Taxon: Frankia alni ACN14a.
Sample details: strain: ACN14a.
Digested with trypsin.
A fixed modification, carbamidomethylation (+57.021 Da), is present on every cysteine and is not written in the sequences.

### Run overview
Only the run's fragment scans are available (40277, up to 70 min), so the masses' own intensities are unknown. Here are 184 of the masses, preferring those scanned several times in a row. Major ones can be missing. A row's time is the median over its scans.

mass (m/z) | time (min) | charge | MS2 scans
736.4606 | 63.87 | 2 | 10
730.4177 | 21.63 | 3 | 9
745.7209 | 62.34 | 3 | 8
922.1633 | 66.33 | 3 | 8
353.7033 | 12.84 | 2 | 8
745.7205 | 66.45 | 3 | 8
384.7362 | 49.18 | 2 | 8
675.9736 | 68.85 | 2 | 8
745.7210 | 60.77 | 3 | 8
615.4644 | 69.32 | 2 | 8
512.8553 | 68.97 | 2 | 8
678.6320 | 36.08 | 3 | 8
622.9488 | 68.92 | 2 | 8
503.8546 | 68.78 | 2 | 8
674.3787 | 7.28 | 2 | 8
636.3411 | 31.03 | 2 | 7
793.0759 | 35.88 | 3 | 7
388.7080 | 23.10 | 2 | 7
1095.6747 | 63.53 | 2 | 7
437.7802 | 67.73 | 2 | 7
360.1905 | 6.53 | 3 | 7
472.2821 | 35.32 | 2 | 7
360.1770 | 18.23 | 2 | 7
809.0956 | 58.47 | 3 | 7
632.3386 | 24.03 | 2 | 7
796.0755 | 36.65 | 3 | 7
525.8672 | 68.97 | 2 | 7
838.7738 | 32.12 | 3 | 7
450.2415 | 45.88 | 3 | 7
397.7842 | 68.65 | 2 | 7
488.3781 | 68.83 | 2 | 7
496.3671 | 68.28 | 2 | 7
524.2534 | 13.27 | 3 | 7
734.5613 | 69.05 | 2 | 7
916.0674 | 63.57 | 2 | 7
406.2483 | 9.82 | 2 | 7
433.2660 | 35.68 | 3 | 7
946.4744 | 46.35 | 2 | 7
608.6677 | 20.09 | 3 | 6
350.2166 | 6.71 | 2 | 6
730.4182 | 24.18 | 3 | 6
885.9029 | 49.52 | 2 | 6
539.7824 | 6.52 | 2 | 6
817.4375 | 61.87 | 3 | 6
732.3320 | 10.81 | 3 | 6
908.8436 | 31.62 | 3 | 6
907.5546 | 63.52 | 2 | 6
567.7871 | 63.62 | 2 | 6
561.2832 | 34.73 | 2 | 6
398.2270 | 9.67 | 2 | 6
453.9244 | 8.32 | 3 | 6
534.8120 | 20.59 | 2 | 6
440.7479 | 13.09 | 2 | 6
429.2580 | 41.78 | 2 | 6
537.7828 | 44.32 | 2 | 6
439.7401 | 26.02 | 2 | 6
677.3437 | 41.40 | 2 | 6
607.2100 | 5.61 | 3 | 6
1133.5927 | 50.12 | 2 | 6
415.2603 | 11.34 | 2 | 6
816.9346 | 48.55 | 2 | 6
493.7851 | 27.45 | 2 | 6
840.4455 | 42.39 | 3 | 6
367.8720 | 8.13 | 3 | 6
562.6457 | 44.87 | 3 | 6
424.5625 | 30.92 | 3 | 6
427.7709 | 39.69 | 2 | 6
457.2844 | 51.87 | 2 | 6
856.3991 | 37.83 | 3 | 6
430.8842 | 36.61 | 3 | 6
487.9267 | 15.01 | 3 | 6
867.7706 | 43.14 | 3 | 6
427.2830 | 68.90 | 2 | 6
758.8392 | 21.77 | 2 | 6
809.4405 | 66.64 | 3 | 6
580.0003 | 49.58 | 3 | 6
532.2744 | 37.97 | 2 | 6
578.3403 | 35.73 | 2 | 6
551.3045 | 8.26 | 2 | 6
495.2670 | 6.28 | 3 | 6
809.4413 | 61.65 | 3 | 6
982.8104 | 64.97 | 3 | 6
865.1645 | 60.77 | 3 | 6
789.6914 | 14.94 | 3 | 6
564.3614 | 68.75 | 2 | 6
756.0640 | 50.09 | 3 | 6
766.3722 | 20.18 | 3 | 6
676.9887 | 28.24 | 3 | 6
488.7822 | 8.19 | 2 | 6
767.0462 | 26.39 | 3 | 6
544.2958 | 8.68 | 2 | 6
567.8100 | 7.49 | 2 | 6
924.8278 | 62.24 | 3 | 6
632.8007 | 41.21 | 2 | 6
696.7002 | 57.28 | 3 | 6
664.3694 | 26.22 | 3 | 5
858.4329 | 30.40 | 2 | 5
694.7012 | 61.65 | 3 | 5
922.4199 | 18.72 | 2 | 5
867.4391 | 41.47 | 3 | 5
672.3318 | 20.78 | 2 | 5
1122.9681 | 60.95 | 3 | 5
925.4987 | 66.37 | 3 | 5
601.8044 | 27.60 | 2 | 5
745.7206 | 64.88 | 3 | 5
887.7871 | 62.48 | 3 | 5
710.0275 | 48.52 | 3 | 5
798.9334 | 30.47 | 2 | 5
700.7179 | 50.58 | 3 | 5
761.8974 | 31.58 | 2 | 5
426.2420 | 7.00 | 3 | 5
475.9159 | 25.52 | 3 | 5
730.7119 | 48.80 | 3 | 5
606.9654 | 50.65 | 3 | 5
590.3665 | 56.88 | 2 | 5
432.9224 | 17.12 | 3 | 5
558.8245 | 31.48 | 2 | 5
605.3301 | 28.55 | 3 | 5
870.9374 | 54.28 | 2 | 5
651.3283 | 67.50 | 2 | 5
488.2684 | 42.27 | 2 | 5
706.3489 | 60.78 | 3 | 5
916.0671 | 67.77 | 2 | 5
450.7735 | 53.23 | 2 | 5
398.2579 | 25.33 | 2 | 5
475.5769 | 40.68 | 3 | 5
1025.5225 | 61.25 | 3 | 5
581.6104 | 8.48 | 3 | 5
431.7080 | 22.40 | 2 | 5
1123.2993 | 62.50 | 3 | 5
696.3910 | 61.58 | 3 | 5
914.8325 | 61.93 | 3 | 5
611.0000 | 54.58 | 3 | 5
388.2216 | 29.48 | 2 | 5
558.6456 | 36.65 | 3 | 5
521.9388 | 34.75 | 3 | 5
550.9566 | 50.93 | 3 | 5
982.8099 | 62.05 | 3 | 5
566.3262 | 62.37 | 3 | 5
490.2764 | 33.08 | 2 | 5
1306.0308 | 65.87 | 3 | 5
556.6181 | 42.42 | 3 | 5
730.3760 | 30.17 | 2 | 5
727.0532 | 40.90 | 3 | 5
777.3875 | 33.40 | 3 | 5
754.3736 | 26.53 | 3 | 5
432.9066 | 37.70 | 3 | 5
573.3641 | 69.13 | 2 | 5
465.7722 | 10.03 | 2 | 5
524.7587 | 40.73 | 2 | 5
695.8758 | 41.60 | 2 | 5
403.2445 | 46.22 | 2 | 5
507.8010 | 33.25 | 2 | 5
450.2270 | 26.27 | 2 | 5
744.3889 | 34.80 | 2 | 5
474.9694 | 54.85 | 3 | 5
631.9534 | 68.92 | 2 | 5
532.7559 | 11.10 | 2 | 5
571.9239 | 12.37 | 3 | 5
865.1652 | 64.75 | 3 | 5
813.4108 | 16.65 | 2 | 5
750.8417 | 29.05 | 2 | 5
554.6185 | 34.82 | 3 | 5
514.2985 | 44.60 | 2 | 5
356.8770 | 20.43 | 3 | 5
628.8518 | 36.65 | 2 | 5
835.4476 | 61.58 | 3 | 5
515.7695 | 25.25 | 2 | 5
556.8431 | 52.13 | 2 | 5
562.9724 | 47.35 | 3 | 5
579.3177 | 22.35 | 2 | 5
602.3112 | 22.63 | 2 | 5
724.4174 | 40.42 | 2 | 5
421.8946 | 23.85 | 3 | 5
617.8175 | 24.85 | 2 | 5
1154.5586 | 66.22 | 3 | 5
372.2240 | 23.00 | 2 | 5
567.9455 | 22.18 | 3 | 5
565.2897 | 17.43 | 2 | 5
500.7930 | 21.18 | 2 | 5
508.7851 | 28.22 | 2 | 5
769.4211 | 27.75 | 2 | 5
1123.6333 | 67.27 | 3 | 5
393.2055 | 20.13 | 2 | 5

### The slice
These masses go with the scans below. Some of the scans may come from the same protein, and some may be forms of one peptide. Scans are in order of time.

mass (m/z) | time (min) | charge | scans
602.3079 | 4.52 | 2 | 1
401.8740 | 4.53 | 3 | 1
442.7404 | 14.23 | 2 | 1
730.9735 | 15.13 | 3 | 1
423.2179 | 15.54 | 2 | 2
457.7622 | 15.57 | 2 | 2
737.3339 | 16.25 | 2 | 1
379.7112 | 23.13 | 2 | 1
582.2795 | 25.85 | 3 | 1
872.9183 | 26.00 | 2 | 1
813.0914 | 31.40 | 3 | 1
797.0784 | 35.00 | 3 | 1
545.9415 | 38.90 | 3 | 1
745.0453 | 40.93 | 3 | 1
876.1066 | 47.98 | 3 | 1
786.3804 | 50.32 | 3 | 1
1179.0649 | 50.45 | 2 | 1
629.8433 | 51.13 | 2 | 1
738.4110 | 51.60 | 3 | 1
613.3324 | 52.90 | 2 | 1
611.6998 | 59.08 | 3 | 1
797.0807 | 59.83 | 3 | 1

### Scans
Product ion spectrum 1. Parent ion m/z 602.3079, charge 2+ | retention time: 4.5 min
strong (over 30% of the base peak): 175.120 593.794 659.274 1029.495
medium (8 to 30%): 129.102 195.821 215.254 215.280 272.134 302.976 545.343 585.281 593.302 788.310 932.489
Annotation: y1 = 175.120 | y4 = 545.343 | y8 = 932.489 | b2 = 272.134 | b6 = 659.274 | b7 = 788.310 | b9 = 1029.495 | parent-H2O^2 = 593.302 | parent-NH3^2 = 593.794
Peptide: RDASNDEIKR (confidence 0.90)

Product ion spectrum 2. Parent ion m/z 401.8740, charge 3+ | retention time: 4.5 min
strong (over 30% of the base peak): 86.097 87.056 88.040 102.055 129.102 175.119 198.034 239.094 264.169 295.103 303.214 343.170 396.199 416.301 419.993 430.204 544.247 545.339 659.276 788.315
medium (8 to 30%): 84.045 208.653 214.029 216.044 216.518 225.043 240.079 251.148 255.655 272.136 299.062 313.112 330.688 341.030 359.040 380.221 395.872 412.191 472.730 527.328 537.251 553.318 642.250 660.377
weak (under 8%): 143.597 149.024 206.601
The same neutral mass as scan 1, at another charge and at about the same time. The peaks in common include that scan's b2, b6, b7, y1 and y4.
Annotation: y1 = 175.119 | y2 = 303.214 | y3 = 416.301 | y3^2 = 208.653 | y4 = 545.339 | y5^2 = 330.688 | b2 = 272.136 | b3 = 343.170 | b4 = 430.204 | b5 = 544.247 | b6 = 659.276 | b7 = 788.315 | y2-NH3^2 = 143.597 | y4-H2O = 527.328 | y4-H2O^2 = 264.169 | b4-H2O = 412.191 | b4-H2O^2 = 206.601 | b6-NH3 = 642.250 | parent-H2O^3 = 395.872 | parent-NH3^3 = 396.199 | immonium E-H2O = 84.045 | immonium L/I = 86.097 | immonium N = 87.056 | immonium D = 88.040 | immonium E = 102.055
Peptide: RDASNDEIKR (confidence 0.99)

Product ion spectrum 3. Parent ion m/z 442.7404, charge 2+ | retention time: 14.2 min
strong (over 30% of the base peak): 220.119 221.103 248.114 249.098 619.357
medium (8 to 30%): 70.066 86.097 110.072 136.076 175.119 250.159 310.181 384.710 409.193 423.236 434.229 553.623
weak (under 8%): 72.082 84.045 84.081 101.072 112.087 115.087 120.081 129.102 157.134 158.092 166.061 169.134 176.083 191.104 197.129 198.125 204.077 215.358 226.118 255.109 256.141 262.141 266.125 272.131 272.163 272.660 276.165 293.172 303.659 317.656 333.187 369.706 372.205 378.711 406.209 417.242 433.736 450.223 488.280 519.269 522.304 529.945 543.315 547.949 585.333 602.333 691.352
Annotation: y1 = 175.119 | y2 = 276.165 | y3 = 423.236 | y4 = 522.304 | y5 = 619.357 | y5^2 = 310.181 | y6^2 = 378.711 | b2 = 266.125 | y1-NH3 = 158.092 | y3-NH3 = 406.209 | y5-NH3 = 602.333 | y6-H2O^2 = 369.706 | b2-H2O = 248.114 | b2-NH3 = 249.098 | a1 = 101.072 | parent-H2O^2 = 433.736 | parent-NH3^2 = 434.229 | PV-CO internal = 169.134 | PV internal = 197.129 | immonium P = 70.066 | immonium V = 72.082 | immonium Q-NH3 = 84.045 | immonium H = 110.072 | immonium R-NH3 = 112.087 | immonium F = 120.081
Peptide: QHPVFTR (confidence 0.99)

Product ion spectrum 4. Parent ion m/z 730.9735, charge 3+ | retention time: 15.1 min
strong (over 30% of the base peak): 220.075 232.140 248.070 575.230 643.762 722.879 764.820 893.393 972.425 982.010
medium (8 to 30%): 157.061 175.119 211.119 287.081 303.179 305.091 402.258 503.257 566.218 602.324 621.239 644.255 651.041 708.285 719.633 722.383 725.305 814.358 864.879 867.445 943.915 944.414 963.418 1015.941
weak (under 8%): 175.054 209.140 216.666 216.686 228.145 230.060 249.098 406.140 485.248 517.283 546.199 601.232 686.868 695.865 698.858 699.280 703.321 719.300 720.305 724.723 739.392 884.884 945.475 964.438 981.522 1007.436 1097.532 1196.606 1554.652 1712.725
Annotation: y1 = 175.119 | y2 = 232.140 | y6 = 621.239 | y10^2 = 575.230 | y11^2 = 643.762 | y12^2 = 708.285 | y13^2 = 764.820 | y14^2 = 814.358 | y15^2 = 864.879 | y16^2 = 893.393 | y17^2 = 943.915 | y18^2 = 972.425 | y19^2 = 1015.941 | b2 = 248.070 | b3 = 305.091 | b4 = 406.140 | y10-H2O^2 = 566.218 | y12-H2O^2 = 699.280 | y16-NH3^2 = 884.884 | y18-H2O^2 = 963.418 | y19-NH3^2 = 1007.436 | b2-H2O = 230.060 | b3-H2O = 287.081 | b6-H2O = 546.199 | a2 = 220.075 | parent-NH3^3 = 725.305 | y17^2 isotope = 944.414
Peptide: CSGTGTVIEHPCRDCGGDGR (confidence 0.99)

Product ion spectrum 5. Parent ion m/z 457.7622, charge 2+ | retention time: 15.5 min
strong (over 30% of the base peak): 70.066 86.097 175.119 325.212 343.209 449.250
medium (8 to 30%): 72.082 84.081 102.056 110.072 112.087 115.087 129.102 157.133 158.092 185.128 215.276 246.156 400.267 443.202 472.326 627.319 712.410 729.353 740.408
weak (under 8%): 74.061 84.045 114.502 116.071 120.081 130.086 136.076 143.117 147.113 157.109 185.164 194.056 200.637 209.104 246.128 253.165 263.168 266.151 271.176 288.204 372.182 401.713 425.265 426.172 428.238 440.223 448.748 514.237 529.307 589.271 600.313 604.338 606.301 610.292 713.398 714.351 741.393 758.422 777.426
Annotation: y1 = 175.119 | y2 = 288.204 | y4 = 472.326 | y7 = 758.422 | b4 = 443.202 | b5 = 514.237 | b6 = 627.319 | b7 = 740.408 | y1-H2O = 157.109 | y1-NH3 = 158.092 | y2-NH3 = 271.176 | y7-NH3 = 741.393 | b4-NH3 = 426.172 | b6-NH3 = 610.292 | a7 = 712.410 | parent-NH3^2 = 449.250 | AL-CO internal = 157.133 | AL internal = 185.128 | immonium L/I = 86.097 | immonium R-NH3 = 112.087
Peptide: RGNDALLR (confidence 0.99)
Probable co-eluting peptide: GRVGTEELEPKR (3+), giving y3 = 400.267 | y4 = 529.307 | b6 = 600.313 | b7 = 729.353

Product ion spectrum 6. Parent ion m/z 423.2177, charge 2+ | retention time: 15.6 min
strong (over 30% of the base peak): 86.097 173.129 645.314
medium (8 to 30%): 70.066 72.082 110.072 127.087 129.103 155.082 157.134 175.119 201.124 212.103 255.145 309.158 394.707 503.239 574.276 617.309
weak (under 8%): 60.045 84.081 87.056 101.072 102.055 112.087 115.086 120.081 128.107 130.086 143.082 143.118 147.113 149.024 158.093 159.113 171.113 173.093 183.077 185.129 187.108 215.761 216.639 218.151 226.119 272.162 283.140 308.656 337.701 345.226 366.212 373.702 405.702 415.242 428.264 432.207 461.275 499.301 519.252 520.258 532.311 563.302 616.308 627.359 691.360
Annotation: y1 = 175.119 | y3 = 345.226 | y5 = 563.302 | y7 = 691.360 | y8^2 = 394.707 | b2 = 155.082 | b3 = 212.103 | b4 = 283.140 | y1-NH3 = 158.093 | y4-CH4SO = 428.264 | y5-CH4SO = 499.301 | y6-NH3 = 617.309 | y6-NH3^2 = 309.158 | y7-CH4SO = 627.359 | a2 = 127.087 | a4 = 255.145 | PGA internal = 226.119 | immonium P = 70.066 | immonium L/I = 86.097 | immonium R-NH3 = 112.087
Peptide: GPGAAM[+15.9949]IGR (confidence 0.99)

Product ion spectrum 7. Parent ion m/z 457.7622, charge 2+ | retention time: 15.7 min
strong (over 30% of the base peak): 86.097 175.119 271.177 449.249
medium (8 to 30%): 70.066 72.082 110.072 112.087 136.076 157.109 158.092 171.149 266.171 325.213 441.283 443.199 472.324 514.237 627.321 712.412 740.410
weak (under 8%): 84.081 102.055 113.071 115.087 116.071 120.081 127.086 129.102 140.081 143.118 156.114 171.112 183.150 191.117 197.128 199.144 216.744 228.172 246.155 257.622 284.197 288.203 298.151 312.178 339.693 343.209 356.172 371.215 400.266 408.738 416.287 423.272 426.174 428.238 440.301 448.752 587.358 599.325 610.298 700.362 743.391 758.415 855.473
The same precursor as scan 5 and at about the same time. Shared peaks include that scan's b4, b5, b6, b7, y1, y2, y4 and y7.
Annotation: y1 = 175.119 | y2 = 288.203 | y4 = 472.324 | y7 = 758.415 | b4 = 443.199 | b5 = 514.237 | b5^2 = 257.622 | b6 = 627.321 | b7 = 740.410 | y1-H2O = 157.109 | y1-NH3 = 158.092 | y2-NH3 = 271.177 | b4-NH3 = 426.174 | b6-NH3 = 610.298 | a6 = 599.325 | a7 = 712.412 | parent-H2O^2 = 448.752 | parent-NH3^2 = 449.249 | immonium L/I = 86.097 | immonium R-NH3 = 112.087
Peptide: RGNDALLR (confidence 0.99)

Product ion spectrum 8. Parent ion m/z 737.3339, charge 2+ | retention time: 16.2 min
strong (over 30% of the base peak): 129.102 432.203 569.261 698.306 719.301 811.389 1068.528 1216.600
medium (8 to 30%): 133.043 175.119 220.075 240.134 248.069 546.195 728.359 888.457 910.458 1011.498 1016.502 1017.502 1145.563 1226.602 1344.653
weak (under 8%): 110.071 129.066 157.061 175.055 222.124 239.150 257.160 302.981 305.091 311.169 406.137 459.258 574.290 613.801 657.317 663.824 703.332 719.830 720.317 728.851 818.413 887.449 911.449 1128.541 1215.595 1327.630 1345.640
Compared with scan 4, the neutral mass is about 717.25 Da lighter. Shared peaks include that scan's b2, b3, b4 and y1. Moved by the same mass, divided by the ion's charge: scan 4's y18^2 to 613.801 (y11^2 here), y19^2 to 657.317 (y12^2 here).
Annotation: y1 = 175.119 | y3 = 432.203 | y4 = 569.261 | y5 = 698.306 | y6 = 811.389 | y7 = 910.458 | y8 = 1011.498 | y9 = 1068.528 | y11 = 1226.602 | y11^2 = 613.801 | y12^2 = 657.317 | b2 = 248.069 | b3 = 305.091 | b4 = 406.137 | b6-H2O = 546.195 | a1 = 133.043 | a2 = 220.075 | immonium H = 110.071
Peptide: CSGTGTVIEHPCR (confidence 0.99)
Probable co-eluting peptide: KQAQEAIEEQAAR (2+), giving b2 = 257.160 | y5 = 574.290 | y6 = 703.332 | y9 = 1016.502 | y11 = 1215.595

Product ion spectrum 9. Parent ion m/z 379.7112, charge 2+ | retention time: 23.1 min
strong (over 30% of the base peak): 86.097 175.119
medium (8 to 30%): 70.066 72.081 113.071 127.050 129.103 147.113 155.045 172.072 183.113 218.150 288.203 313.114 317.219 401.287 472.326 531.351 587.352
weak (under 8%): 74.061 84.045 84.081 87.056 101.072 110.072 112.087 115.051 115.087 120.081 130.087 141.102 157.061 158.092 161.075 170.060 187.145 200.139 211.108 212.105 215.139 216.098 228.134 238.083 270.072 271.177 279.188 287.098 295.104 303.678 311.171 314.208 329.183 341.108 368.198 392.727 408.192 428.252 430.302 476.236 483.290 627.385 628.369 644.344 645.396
Relative to scan 5, this peptide measures about 156.10 Da lighter. Recurring here: scan 5's y1, y2 and y4. Moved by the same mass: that scan's b4 to 287.098 (b3 here).
Annotation: y1 = 175.119 | y2 = 288.203 | y3 = 401.287 | y4 = 472.326 | y5 = 587.352 | b2 = 172.072 | b3 = 287.098 | y1-NH3 = 158.092 | y2-NH3 = 271.177 | b2-NH3 = 155.045 | b3-NH3 = 270.072 | b4-NH3 = 341.108 | immonium L/I = 86.097 | immonium N = 87.056 | immonium R-NH3 = 112.087
Peptide: GNDALLR (confidence 0.99)
Probable co-eluting peptide: LNTLVAK (2+), giving y1 = 147.113 | y2 = 218.150 | b2 = 228.134 | y3 = 317.219 | b3 = 329.183 | y4 = 430.302 | y5 = 531.351 | y6 = 645.396

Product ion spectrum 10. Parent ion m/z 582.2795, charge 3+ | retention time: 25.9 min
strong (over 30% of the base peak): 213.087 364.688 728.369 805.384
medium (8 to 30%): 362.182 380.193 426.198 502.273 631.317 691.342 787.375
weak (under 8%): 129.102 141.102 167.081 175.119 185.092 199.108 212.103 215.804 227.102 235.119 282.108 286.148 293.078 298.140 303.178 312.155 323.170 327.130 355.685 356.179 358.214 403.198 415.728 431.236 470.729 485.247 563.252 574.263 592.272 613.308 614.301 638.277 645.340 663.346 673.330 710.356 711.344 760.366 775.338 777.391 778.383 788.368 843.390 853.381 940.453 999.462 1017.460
Annotation: y1 = 175.119 | y2 = 303.178 | y3 = 431.236 | y4 = 502.273 | y5 = 631.317 | y6 = 728.369 | y6^2 = 364.688 | y7 = 843.390 | y8 = 940.453 | y8^2 = 470.729 | b3 = 380.193 | b5 = 592.272 | b6 = 691.342 | b7 = 805.384 | b7^2 = 403.198 | b9 = 1017.460 | y2-NH3 = 286.148 | y4-NH3 = 485.247 | y5-H2O = 613.308 | y6-H2O = 710.356 | y6-NH3 = 711.344 | y6-H2O^2 = 355.685 | y6-NH3^2 = 356.179 | b3-H2O = 362.182 | b5-H2O = 574.263 | b6-H2O = 673.330 | b7-H2O = 787.375 | b9-H2O = 999.462 | a6 = 663.346 | a7 = 777.391 | PD-CO internal = 185.092 | PE-CO internal = 199.108 | NP internal = 212.103 | PD internal = 213.087 | PE internal = 227.102 | HP internal = 235.119 | PEA internal = 298.140 | PDV internal = 312.155 | NPD internal = 327.130 | PDVN internal = 426.198 | PDVNPD internal = 638.277
Peptide: ELHPDVNPDPEAQQR (confidence 0.99)

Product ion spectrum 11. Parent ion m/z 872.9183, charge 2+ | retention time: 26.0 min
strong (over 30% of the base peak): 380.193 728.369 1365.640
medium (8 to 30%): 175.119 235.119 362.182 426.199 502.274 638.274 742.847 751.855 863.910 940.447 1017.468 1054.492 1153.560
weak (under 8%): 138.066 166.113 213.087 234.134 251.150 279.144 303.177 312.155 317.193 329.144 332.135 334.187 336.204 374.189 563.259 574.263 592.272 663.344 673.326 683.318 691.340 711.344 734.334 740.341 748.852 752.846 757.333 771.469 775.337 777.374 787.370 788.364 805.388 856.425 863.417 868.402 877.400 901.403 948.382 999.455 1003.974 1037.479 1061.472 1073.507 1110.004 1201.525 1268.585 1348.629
Same neutral mass as scan 10, in a different charge state and at about the same time. Shared peaks include scan 10's b6, b7, b9, y1, y2, y4, y6 and y8.
Annotation: y1 = 175.119 | y2 = 303.177 | y4 = 502.274 | y6 = 728.369 | y8 = 940.447 | y9 = 1054.492 | y10 = 1153.560 | y11 = 1268.585 | y12 = 1365.640 | y12^2 = 683.318 | y13^2 = 751.855 | b3 = 380.193 | b5 = 592.272 | b6 = 691.340 | b7 = 805.388 | b9 = 1017.468 | y6-NH3 = 711.344 | y13-H2O^2 = 742.847 | b3-H2O = 362.182 | b5-H2O = 574.263 | b6-H2O = 673.326 | b7-H2O = 787.370 | b7-NH3 = 788.364 | b9-H2O = 999.455 | a6 = 663.344 | parent-H2O^2 = 863.910 | PD internal = 213.087 | HP internal = 235.119 | LH internal = 251.150 | PDV internal = 312.155 | DVN internal = 329.144 | PDVN internal = 426.199 | PDVNPD internal = 638.274
Peptide: ELHPDVNPDPEAQQR (confidence 0.99)

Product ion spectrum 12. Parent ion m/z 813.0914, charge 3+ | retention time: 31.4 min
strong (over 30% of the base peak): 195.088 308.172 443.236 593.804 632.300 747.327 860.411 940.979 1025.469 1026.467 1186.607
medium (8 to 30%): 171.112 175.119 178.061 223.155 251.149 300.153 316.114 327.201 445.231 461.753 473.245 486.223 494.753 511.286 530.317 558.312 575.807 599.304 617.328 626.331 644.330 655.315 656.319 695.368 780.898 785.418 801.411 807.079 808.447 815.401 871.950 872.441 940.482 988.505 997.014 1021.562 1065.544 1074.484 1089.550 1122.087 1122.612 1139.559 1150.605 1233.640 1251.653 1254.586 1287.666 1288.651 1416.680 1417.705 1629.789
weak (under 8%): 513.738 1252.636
Annotation: y1 = 175.119 | y5 = 632.300 | y6 = 747.327 | y7 = 860.411 | y8 = 988.505 | y8^2 = 494.753 | y9 = 1089.550 | y10 = 1186.607 | y10^2 = 593.804 | y11 = 1287.666 | y11^2 = 644.330 | y12 = 1416.680 | y14 = 1629.789 | y14^2 = 815.401 | y15^2 = 871.950 | y16^2 = 940.482 | y17^2 = 997.014 | y18^2 = 1065.544 | y19^2 = 1122.087 | b2 = 195.088 | b3 = 308.172 | b4 = 445.231 | b5 = 558.312 | b6 = 695.368 | b7 = 808.447 | b8^2 = 461.753 | b9 = 1021.562 | b9^2 = 511.286 | b10 = 1150.605 | b10^2 = 575.807 | b11 = 1251.653 | b11^2 = 626.331 | b11-H2O = 1233.640 | b11-H2O^2 = 617.328 | a5 = 530.317 | a10 = 1122.612 | parent-H2O^3 = 807.079 | HL-CO internal = 223.155 | HL internal = 251.149 | TPT internal = 300.153 | DAE internal = 316.114 | INV internal = 327.201 | y16^2 isotope = 940.979
Peptide: GHLHIHINVETPTKLDAEQER (confidence 0.99)

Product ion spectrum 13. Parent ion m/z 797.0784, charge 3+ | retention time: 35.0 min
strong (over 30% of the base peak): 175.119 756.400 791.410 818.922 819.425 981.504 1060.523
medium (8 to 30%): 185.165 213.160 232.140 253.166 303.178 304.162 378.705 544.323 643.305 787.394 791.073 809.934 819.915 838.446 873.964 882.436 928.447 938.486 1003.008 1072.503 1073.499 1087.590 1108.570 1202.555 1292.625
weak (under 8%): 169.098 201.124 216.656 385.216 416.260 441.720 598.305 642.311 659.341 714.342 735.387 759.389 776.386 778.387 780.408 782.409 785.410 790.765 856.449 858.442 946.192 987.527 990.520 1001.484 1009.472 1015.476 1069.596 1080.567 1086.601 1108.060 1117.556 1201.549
Annotation: y1 = 175.119 | y18^2 = 838.446 | y19^2 = 873.964 | y20^2 = 938.486 | y21^2 = 1003.008 | y22^2 = 1060.523 | y23^3 = 759.389 | b3 = 385.216 | b5 = 643.305 | b6 = 714.342 | b8 = 882.436 | b8^2 = 441.720 | b9 = 981.504 | b10 = 1080.567 | b23^2 = 1108.060 | y10-NH3 = 990.520 | y14-NH3 = 1292.625 | b2-NH3 = 253.166 | parent-H2O^3 = 791.073 | parent-NH3^3 = 791.410
Peptide: IRDEEAPAVVGGSTGGSASGLFRR (confidence 0.90)

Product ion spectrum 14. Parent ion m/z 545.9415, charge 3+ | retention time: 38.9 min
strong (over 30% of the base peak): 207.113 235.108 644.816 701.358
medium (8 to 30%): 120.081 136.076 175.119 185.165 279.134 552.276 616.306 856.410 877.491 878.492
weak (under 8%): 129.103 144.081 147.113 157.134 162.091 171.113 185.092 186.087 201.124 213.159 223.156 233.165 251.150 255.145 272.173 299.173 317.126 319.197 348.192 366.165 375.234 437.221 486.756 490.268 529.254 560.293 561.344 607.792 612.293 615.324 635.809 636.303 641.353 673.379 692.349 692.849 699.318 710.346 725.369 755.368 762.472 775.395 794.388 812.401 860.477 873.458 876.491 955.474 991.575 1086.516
Annotation: y1 = 175.119 | y2 = 272.173 | y4 = 529.254 | y7^2 = 437.221 | y8^2 = 486.756 | y9^2 = 552.276 | y10^2 = 616.306 | y11^2 = 644.816 | y12^2 = 701.358 | b2 = 235.108 | b3 = 348.192 | y2-NH3 = 255.145 | y6-NH3 = 755.368 | y7-NH3 = 856.410 | y8-NH3 = 955.474 | y9-NH3 = 1086.516 | y10-NH3^2 = 607.792 | y11-H2O^2 = 635.809 | y11-NH3^2 = 636.303 | y12-H2O^2 = 692.349 | y12-NH3^2 = 692.849 | a2 = 207.113 | LG internal = 171.113 | GQ internal = 186.087 | VT internal = 201.124 | LGQ internal = 299.173 | GQM internal = 317.126 | immonium F = 120.081
Peptide: SFLGQMVTSRPCPR (confidence 0.99)

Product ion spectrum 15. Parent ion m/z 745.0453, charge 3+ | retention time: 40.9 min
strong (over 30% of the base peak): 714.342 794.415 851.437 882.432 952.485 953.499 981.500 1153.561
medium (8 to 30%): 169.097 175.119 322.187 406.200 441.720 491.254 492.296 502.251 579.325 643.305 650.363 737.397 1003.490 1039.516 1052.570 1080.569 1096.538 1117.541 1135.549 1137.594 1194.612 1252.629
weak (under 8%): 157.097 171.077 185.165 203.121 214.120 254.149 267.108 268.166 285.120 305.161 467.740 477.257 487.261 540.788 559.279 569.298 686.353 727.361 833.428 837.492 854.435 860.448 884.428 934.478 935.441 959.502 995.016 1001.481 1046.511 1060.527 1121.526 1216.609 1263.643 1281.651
Against scan 13, this peptide measures about 156.10 Da lighter. Recurring here: scan 13's b5, b6, b8, b8^2, b9, b10 and y1.
Annotation: y1 = 175.119 | y2 = 322.187 | y4 = 492.296 | y5 = 579.325 | y6 = 650.363 | y7 = 737.397 | y8 = 794.415 | y9 = 851.437 | y10 = 952.485 | y11 = 1039.516 | y12 = 1096.538 | y13 = 1153.561 | y14 = 1252.629 | y22^2 = 1060.527 | b5 = 643.305 | b6 = 714.342 | b7^2 = 406.200 | b8 = 882.432 | b8^2 = 441.720 | b9 = 981.500 | b9^2 = 491.254 | b10 = 1080.569 | b10^2 = 540.788 | b11 = 1137.594 | b11^2 = 569.298 | b12 = 1194.612 | b13 = 1281.651 | y2-NH3 = 305.161 | y9-H2O = 833.428 | y10-H2O = 934.478 | y10-H2O^2 = 467.740 | y13-H2O = 1135.549 | b13-H2O = 1263.643 | a8 = 854.435 | a10 = 1052.570 | VG internal = 157.097 | AP internal = 169.097 | VGG internal = 214.120 | PAV internal = 268.166
Peptide: IRDEEAPAVVGGSTGGSASGLFR (confidence 0.99)

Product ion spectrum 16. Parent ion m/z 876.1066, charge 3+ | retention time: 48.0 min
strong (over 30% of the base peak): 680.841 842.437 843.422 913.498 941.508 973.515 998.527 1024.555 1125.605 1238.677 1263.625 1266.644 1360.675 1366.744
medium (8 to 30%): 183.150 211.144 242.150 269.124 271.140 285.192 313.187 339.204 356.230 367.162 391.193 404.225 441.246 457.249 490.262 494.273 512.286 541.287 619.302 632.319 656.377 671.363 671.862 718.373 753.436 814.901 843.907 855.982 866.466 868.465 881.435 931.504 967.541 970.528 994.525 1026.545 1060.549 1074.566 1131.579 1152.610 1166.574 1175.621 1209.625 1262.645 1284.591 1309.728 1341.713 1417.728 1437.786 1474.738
Annotation: y3 = 391.193 | y4 = 490.262 | y5 = 619.302 | y6 = 718.373 | y7 = 881.435 | y8 = 994.525 | y10 = 1166.574 | y11 = 1263.625 | y11^2 = 632.319 | y12 = 1360.675 | y12^2 = 680.841 | y16^2 = 814.901 | b6 = 656.377 | b8 = 842.437 | b9 = 941.508 | b10 = 998.527 | b12 = 1152.610 | b13 = 1209.625 | b14 = 1266.644 | a10 = 970.528 | GPGG internal = 269.124 | PPGD internal = 367.162
Peptide: IRLSGEGEVGPGGGPPGDLYVEVSER (confidence 0.99)

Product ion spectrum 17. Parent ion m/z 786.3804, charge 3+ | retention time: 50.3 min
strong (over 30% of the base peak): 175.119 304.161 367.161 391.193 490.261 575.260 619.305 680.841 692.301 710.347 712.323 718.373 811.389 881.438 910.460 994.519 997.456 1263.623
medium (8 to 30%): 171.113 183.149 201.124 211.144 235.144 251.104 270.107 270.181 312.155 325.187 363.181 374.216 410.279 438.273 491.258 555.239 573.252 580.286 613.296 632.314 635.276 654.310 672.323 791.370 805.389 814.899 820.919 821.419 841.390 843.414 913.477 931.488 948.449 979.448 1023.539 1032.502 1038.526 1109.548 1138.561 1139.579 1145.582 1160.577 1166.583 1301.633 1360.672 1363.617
Relative to scan 16, this peptide measures about 269.18 Da lighter. Recurring here: scan 16's y6, y7, y8, y11, y11^2, y12, y12^2 and y16^2. Moved by the same mass: that scan's b8 to 573.252 (b6 here), b9 to 672.323 (b7 here), b14 to 997.456 (b12 here).
Annotation: y1 = 175.119 | y2 = 304.161 | y3 = 391.193 | y4 = 490.261 | y5 = 619.305 | y6 = 718.373 | y7 = 881.438 | y8 = 994.519 | y9 = 1109.548 | y11 = 1263.623 | y11^2 = 632.314 | y12 = 1360.672 | y12^2 = 680.841 | y16^2 = 814.899 | y17^2 = 843.414 | b2 = 201.124 | b6 = 573.252 | b7 = 672.323 | b12 = 997.456 | b16 = 1363.617 | b6-H2O = 555.239 | b7-H2O = 654.310 | b12-H2O = 979.448 | PGD internal = 270.107 | PPGD internal = 367.161
Peptide: LSGEGEVGPGGGPPGDLYVEVSER (confidence 0.99)

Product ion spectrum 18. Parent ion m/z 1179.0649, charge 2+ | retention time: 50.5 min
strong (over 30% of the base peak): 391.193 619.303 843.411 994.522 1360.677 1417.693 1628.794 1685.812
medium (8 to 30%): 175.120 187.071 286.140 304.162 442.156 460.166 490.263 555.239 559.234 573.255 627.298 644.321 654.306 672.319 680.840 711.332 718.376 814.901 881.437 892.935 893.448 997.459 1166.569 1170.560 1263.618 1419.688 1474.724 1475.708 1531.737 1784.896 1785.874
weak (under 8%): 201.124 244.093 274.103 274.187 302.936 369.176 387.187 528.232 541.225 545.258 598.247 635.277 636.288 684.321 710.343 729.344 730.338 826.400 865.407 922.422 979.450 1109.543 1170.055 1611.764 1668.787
Same neutral mass as scan 17, in a different charge state and at about the same time. Shared peaks include that scan's y7, y8, y9, y11, y12, y12^2, y16^2 and y17^2.
Annotation: y1 = 175.120 | y2 = 304.162 | y3 = 391.193 | y4 = 490.263 | y5 = 619.303 | y6 = 718.376 | y7 = 881.437 | y8 = 994.522 | y9 = 1109.543 | y10 = 1166.569 | y11 = 1263.618 | y12 = 1360.677 | y12^2 = 680.840 | y13 = 1417.693 | y14 = 1474.724 | y15 = 1531.737 | y16 = 1628.794 | y16^2 = 814.901 | y17 = 1685.812 | y17^2 = 843.411 | y18 = 1784.896 | y18^2 = 892.935 | b2 = 201.124 | b4 = 387.187 | b6 = 573.255 | b7 = 672.319 | b8 = 729.344 | b9 = 826.400 | b12 = 997.459 | y16-NH3 = 1611.764 | y17-NH3 = 1668.787 | b4-H2O = 369.176 | b6-H2O = 555.239 | b7-H2O = 654.306 | b8-H2O = 711.332 | b10-H2O = 865.407 | b11-H2O = 922.422 | b12-H2O = 979.450 | a6 = 545.258 | a7 = 644.321 | parent-H2O^2 = 1170.055 | parent-NH3^2 = 1170.560 | GE internal = 187.071 | GEG internal = 244.093 | SGE internal = 274.103 | GEV internal = 286.140
Peptide: LSGEGEVGPGGGPPGDLYVEVSER (confidence 0.99)

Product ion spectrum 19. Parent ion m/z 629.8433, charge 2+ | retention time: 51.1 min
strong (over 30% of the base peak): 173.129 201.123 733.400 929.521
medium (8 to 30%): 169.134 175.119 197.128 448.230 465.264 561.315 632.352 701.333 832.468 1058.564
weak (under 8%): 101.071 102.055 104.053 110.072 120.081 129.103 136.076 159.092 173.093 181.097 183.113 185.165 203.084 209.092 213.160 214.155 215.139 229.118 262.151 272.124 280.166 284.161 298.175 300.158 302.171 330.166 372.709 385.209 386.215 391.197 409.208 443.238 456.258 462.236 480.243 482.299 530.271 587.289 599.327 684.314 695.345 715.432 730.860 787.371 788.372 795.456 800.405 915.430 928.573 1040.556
Annotation: y1 = 175.119 | y2 = 262.151 | y3 = 448.230 | y4 = 561.315 | y5 = 632.352 | y6 = 733.400 | y7 = 832.468 | y8 = 929.521 | y8^2 = 465.264 | y9 = 1058.564 | b2 = 201.123 | b3 = 330.166 | y8-H2O^2 = 456.258 | y9-H2O = 1040.556 | b2-H2O = 183.113 | b4-H2O = 409.208 | a2 = 173.129 | a3 = 302.171 | PV-CO internal = 169.134 | TA internal = 173.093 | PV internal = 197.128 | VE internal = 229.118 | PVT-H2O internal = 280.166 | PVT internal = 298.175 | PVTAL internal = 482.299 | immonium E = 102.055 | immonium W = 159.092
Peptide: TVEPVTALWSR (confidence 0.99)
Probable co-eluting peptide: MAAELGVDLADVNGSGPGGR (3+), giving b2 = 203.084 | y4 = 386.215 | y5 = 443.238 | y6 = 530.271 | y7 = 587.289 | y8 = 701.333 | b8 = 787.371 | y9 = 800.405 | y10 = 915.430

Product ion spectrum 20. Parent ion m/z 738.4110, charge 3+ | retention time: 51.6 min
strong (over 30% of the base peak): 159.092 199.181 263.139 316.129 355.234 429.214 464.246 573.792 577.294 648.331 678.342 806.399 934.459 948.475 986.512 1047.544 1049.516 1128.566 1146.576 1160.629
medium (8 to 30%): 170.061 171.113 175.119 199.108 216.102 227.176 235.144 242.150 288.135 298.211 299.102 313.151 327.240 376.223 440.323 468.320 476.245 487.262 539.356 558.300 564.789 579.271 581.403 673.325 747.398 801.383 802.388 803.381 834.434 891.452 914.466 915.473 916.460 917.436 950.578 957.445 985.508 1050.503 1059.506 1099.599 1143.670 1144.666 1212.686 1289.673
Annotation: y6 = 476.245 | y7 = 577.294 | y8 = 648.331 | y9 = 747.398 | y10 = 834.434 | y11 = 891.452 | y12 = 948.475 | y13 = 1049.516 | y14 = 1146.576 | y14^2 = 573.792 | b2 = 227.176 | b3 = 298.211 | b4 = 355.234 | b5 = 468.320 | b6 = 581.403 | y14-H2O = 1128.566 | y14-H2O^2 = 564.789 | y24-NH3^2 = 985.508 | a2 = 199.181 | a4 = 327.240 | a5 = 440.323 | IAG internal = 242.150 | PTGG internal = 313.151
Peptide: LIAGLIATGASVPTGGSVATGGGSAK (confidence 0.99)
Probable co-eluting peptide: WELLQQVDTSTR (2+), giving y1 = 175.119 | b2 = 316.129 | b3 = 429.214 | y4 = 464.246 | y5 = 579.271 | y6 = 678.342 | y7 = 806.399 | y8 = 934.459 | y9 = 1047.544 | y10 = 1160.629 | y11 = 1289.673

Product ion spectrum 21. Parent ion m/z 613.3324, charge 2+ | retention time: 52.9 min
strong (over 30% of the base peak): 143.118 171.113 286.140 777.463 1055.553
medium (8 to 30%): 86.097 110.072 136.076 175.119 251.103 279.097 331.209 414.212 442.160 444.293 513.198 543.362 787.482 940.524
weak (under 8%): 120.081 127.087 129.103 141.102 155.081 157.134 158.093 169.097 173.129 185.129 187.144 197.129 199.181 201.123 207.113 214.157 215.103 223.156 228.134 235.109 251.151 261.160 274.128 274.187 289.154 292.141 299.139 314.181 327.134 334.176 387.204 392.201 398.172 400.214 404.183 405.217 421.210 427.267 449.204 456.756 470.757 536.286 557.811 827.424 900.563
Annotation: y1 = 175.119 | y2 = 274.187 | y3 = 331.209 | y4 = 444.293 | y5 = 543.362 | y7 = 777.463 | y8 = 940.524 | y9 = 1055.553 | b2 = 171.113 | b3 = 286.140 | b4 = 449.204 | y1-NH3 = 158.093 | y3-NH3 = 314.181 | y4-NH3 = 427.267 | a2 = 143.118 | a4 = 421.210 | YA-CO internal = 207.113 | VD internal = 215.103 | YA internal = 235.109 | DY-CO internal = 251.103 | DY internal = 279.097 | YY-CO internal = 299.139 | YY internal = 327.134 | YAV internal = 334.176 | YYA internal = 398.172 | DYY internal = 442.160 | DYYA internal = 513.198 | immonium L/I = 86.097 | immonium Y = 136.076
Peptide: AVDYYAVLGVR (confidence 0.99)

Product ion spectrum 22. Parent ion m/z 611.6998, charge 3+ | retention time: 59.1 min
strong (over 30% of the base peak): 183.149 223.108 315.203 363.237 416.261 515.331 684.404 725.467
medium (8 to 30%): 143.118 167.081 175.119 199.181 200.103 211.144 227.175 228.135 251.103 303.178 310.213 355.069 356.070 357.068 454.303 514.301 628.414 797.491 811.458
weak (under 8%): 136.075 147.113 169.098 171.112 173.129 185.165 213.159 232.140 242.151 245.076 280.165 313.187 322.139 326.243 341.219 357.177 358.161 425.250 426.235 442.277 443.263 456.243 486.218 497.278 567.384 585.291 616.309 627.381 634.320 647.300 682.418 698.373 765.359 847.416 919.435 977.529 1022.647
Annotation: y1 = 175.119 | y2 = 232.140 | y3 = 303.178 | y4 = 416.261 | y5 = 515.331 | y6 = 628.414 | y7 = 725.467 | y7^2 = 363.237 | b2 = 227.175 | b3 = 326.243 | b4 = 454.303 | b5 = 567.384 | b6 = 682.418 | b7 = 811.458 | b9-H2O = 977.529 | a2 = 199.181 | LP-CO internal = 183.149 | IV-CO internal = 185.165 | LP internal = 211.144 | IV internal = 213.159 | VQ internal = 228.135 | QL internal = 242.151 | DE internal = 245.076 | PLV internal = 310.213 | IVQ internal = 341.219 | QLD internal = 357.177 | LDE internal = 358.161 | VQLD internal = 456.243 | QLDE internal = 486.218
Peptide: LIVQLDEPSLPLVLAGR (confidence 0.99)

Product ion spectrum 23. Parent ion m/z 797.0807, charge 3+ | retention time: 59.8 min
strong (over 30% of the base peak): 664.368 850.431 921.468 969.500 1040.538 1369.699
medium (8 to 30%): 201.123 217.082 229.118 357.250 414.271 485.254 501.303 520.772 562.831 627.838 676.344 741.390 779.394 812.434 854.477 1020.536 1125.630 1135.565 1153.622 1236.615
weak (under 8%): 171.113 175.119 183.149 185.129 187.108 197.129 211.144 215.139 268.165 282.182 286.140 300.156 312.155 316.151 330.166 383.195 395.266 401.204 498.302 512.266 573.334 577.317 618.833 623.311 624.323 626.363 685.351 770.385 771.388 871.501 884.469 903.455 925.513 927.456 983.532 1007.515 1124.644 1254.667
Annotation: y3 = 357.250 | y4 = 414.271 | y5 = 501.303 | y6 = 664.368 | y7 = 779.394 | y8 = 850.431 | y9 = 921.468 | y10 = 1020.536 | y11 = 1135.565 | y12 = 1236.615 | b2 = 229.118 | b4 = 498.302 | b5 = 626.363 | b6 = 741.390 | b7 = 854.477 | b8 = 969.500 | b8^2 = 485.254 | b9 = 1040.538 | b9^2 = 520.772 | b10 = 1153.622 | b10^2 = 577.317 | b11 = 1254.667 | b11^2 = 627.838 | b12 = 1369.699 | b12^2 = 685.351 | y9-H2O = 903.455 | b11-H2O^2 = 618.833 | b12-H2O^2 = 676.344 | a2 = 201.123 | a10 = 1125.630 | VA internal = 171.113 | PL-CO internal = 183.149 | AL internal = 185.129 | LT-H2O internal = 197.129 | PL internal = 211.144 | LT internal = 215.139 | TD internal = 217.082 | GPL internal = 268.165 | DVA internal = 286.140 | LDA internal = 300.156 | LTD-H2O internal = 312.155 | TDV internal = 316.151 | LTD internal = 330.166 | DALT internal = 401.204
Peptide: DLLRQDLDALTDVAADYSGPLK (confidence 0.99)

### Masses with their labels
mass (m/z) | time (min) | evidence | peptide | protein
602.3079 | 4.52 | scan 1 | RDASNDEIKR | dnaJ
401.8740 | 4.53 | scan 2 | RDASNDEIKR | dnaJ
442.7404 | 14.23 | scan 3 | QHPVFTR | dnaJ
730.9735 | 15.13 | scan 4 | CSGTGTVIEHPCRDCGGDGR | dnaJ
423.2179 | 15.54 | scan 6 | GPGAAM[+15.9949]IGR | Uncharacterized protein (Q0RDH7)
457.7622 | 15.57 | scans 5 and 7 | RGNDALLR | dnaJ
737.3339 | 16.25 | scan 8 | CSGTGTVIEHPCR | dnaJ
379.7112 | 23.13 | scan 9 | GNDALLR | dnaJ
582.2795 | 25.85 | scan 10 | ELHPDVNPDPEAQQR | dnaJ
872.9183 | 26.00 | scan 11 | ELHPDVNPDPEAQQR | dnaJ
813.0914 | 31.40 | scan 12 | GHLHIHINVETPTKLDAEQER | dnaJ
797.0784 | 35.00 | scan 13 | IRDEEAPAVVGGSTGGSASGLFRR | dnaJ
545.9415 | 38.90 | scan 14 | SFLGQMVTSRPCPR | dnaJ
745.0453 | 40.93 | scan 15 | IRDEEAPAVVGGSTGGSASGLFR | dnaJ
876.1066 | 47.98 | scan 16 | IRLSGEGEVGPGGGPPGDLYVEVSER | dnaJ
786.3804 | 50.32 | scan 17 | LSGEGEVGPGGGPPGDLYVEVSER | dnaJ
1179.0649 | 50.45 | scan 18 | LSGEGEVGPGGGPPGDLYVEVSER | dnaJ
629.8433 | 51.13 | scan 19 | TVEPVTALWSR | Uncharacterized protein (Q0RDH7)
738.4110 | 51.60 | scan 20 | LIAGLIATGASVPTGGSVATGGGSAK | Uncharacterized protein (Q0RDH7)
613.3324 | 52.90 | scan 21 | AVDYYAVLGVR | dnaJ
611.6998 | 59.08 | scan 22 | LIVQLDEPSLPLVLAGR | Uncharacterized protein (Q0RDH7)
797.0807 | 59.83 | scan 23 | DLLRQDLDALTDVAADYSGPLK | Uncharacterized protein (Q0RDH7)

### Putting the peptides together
- Scans 1, 2, 3, 4, 5, 7, 8, 9, 10, 11, 12, 13, 14, 15, 16, 17, 18 and 21: 14 peptides of Chaperone protein DnaJ (dnaJ, Q0RP77). These scans cover residues 2-22, 30-44, 113-120, 176-209, 230-262, 323-343 and 351-374 of its 381 residues.
- Scans 6, 19, 20, 22 and 23: 5 peptides of Uncharacterized protein (FRAAL5860, Q0RDH7). These scans cover residues 51-59, 91-112, 167-183, 268-293 and 300-310 of its 357 residues.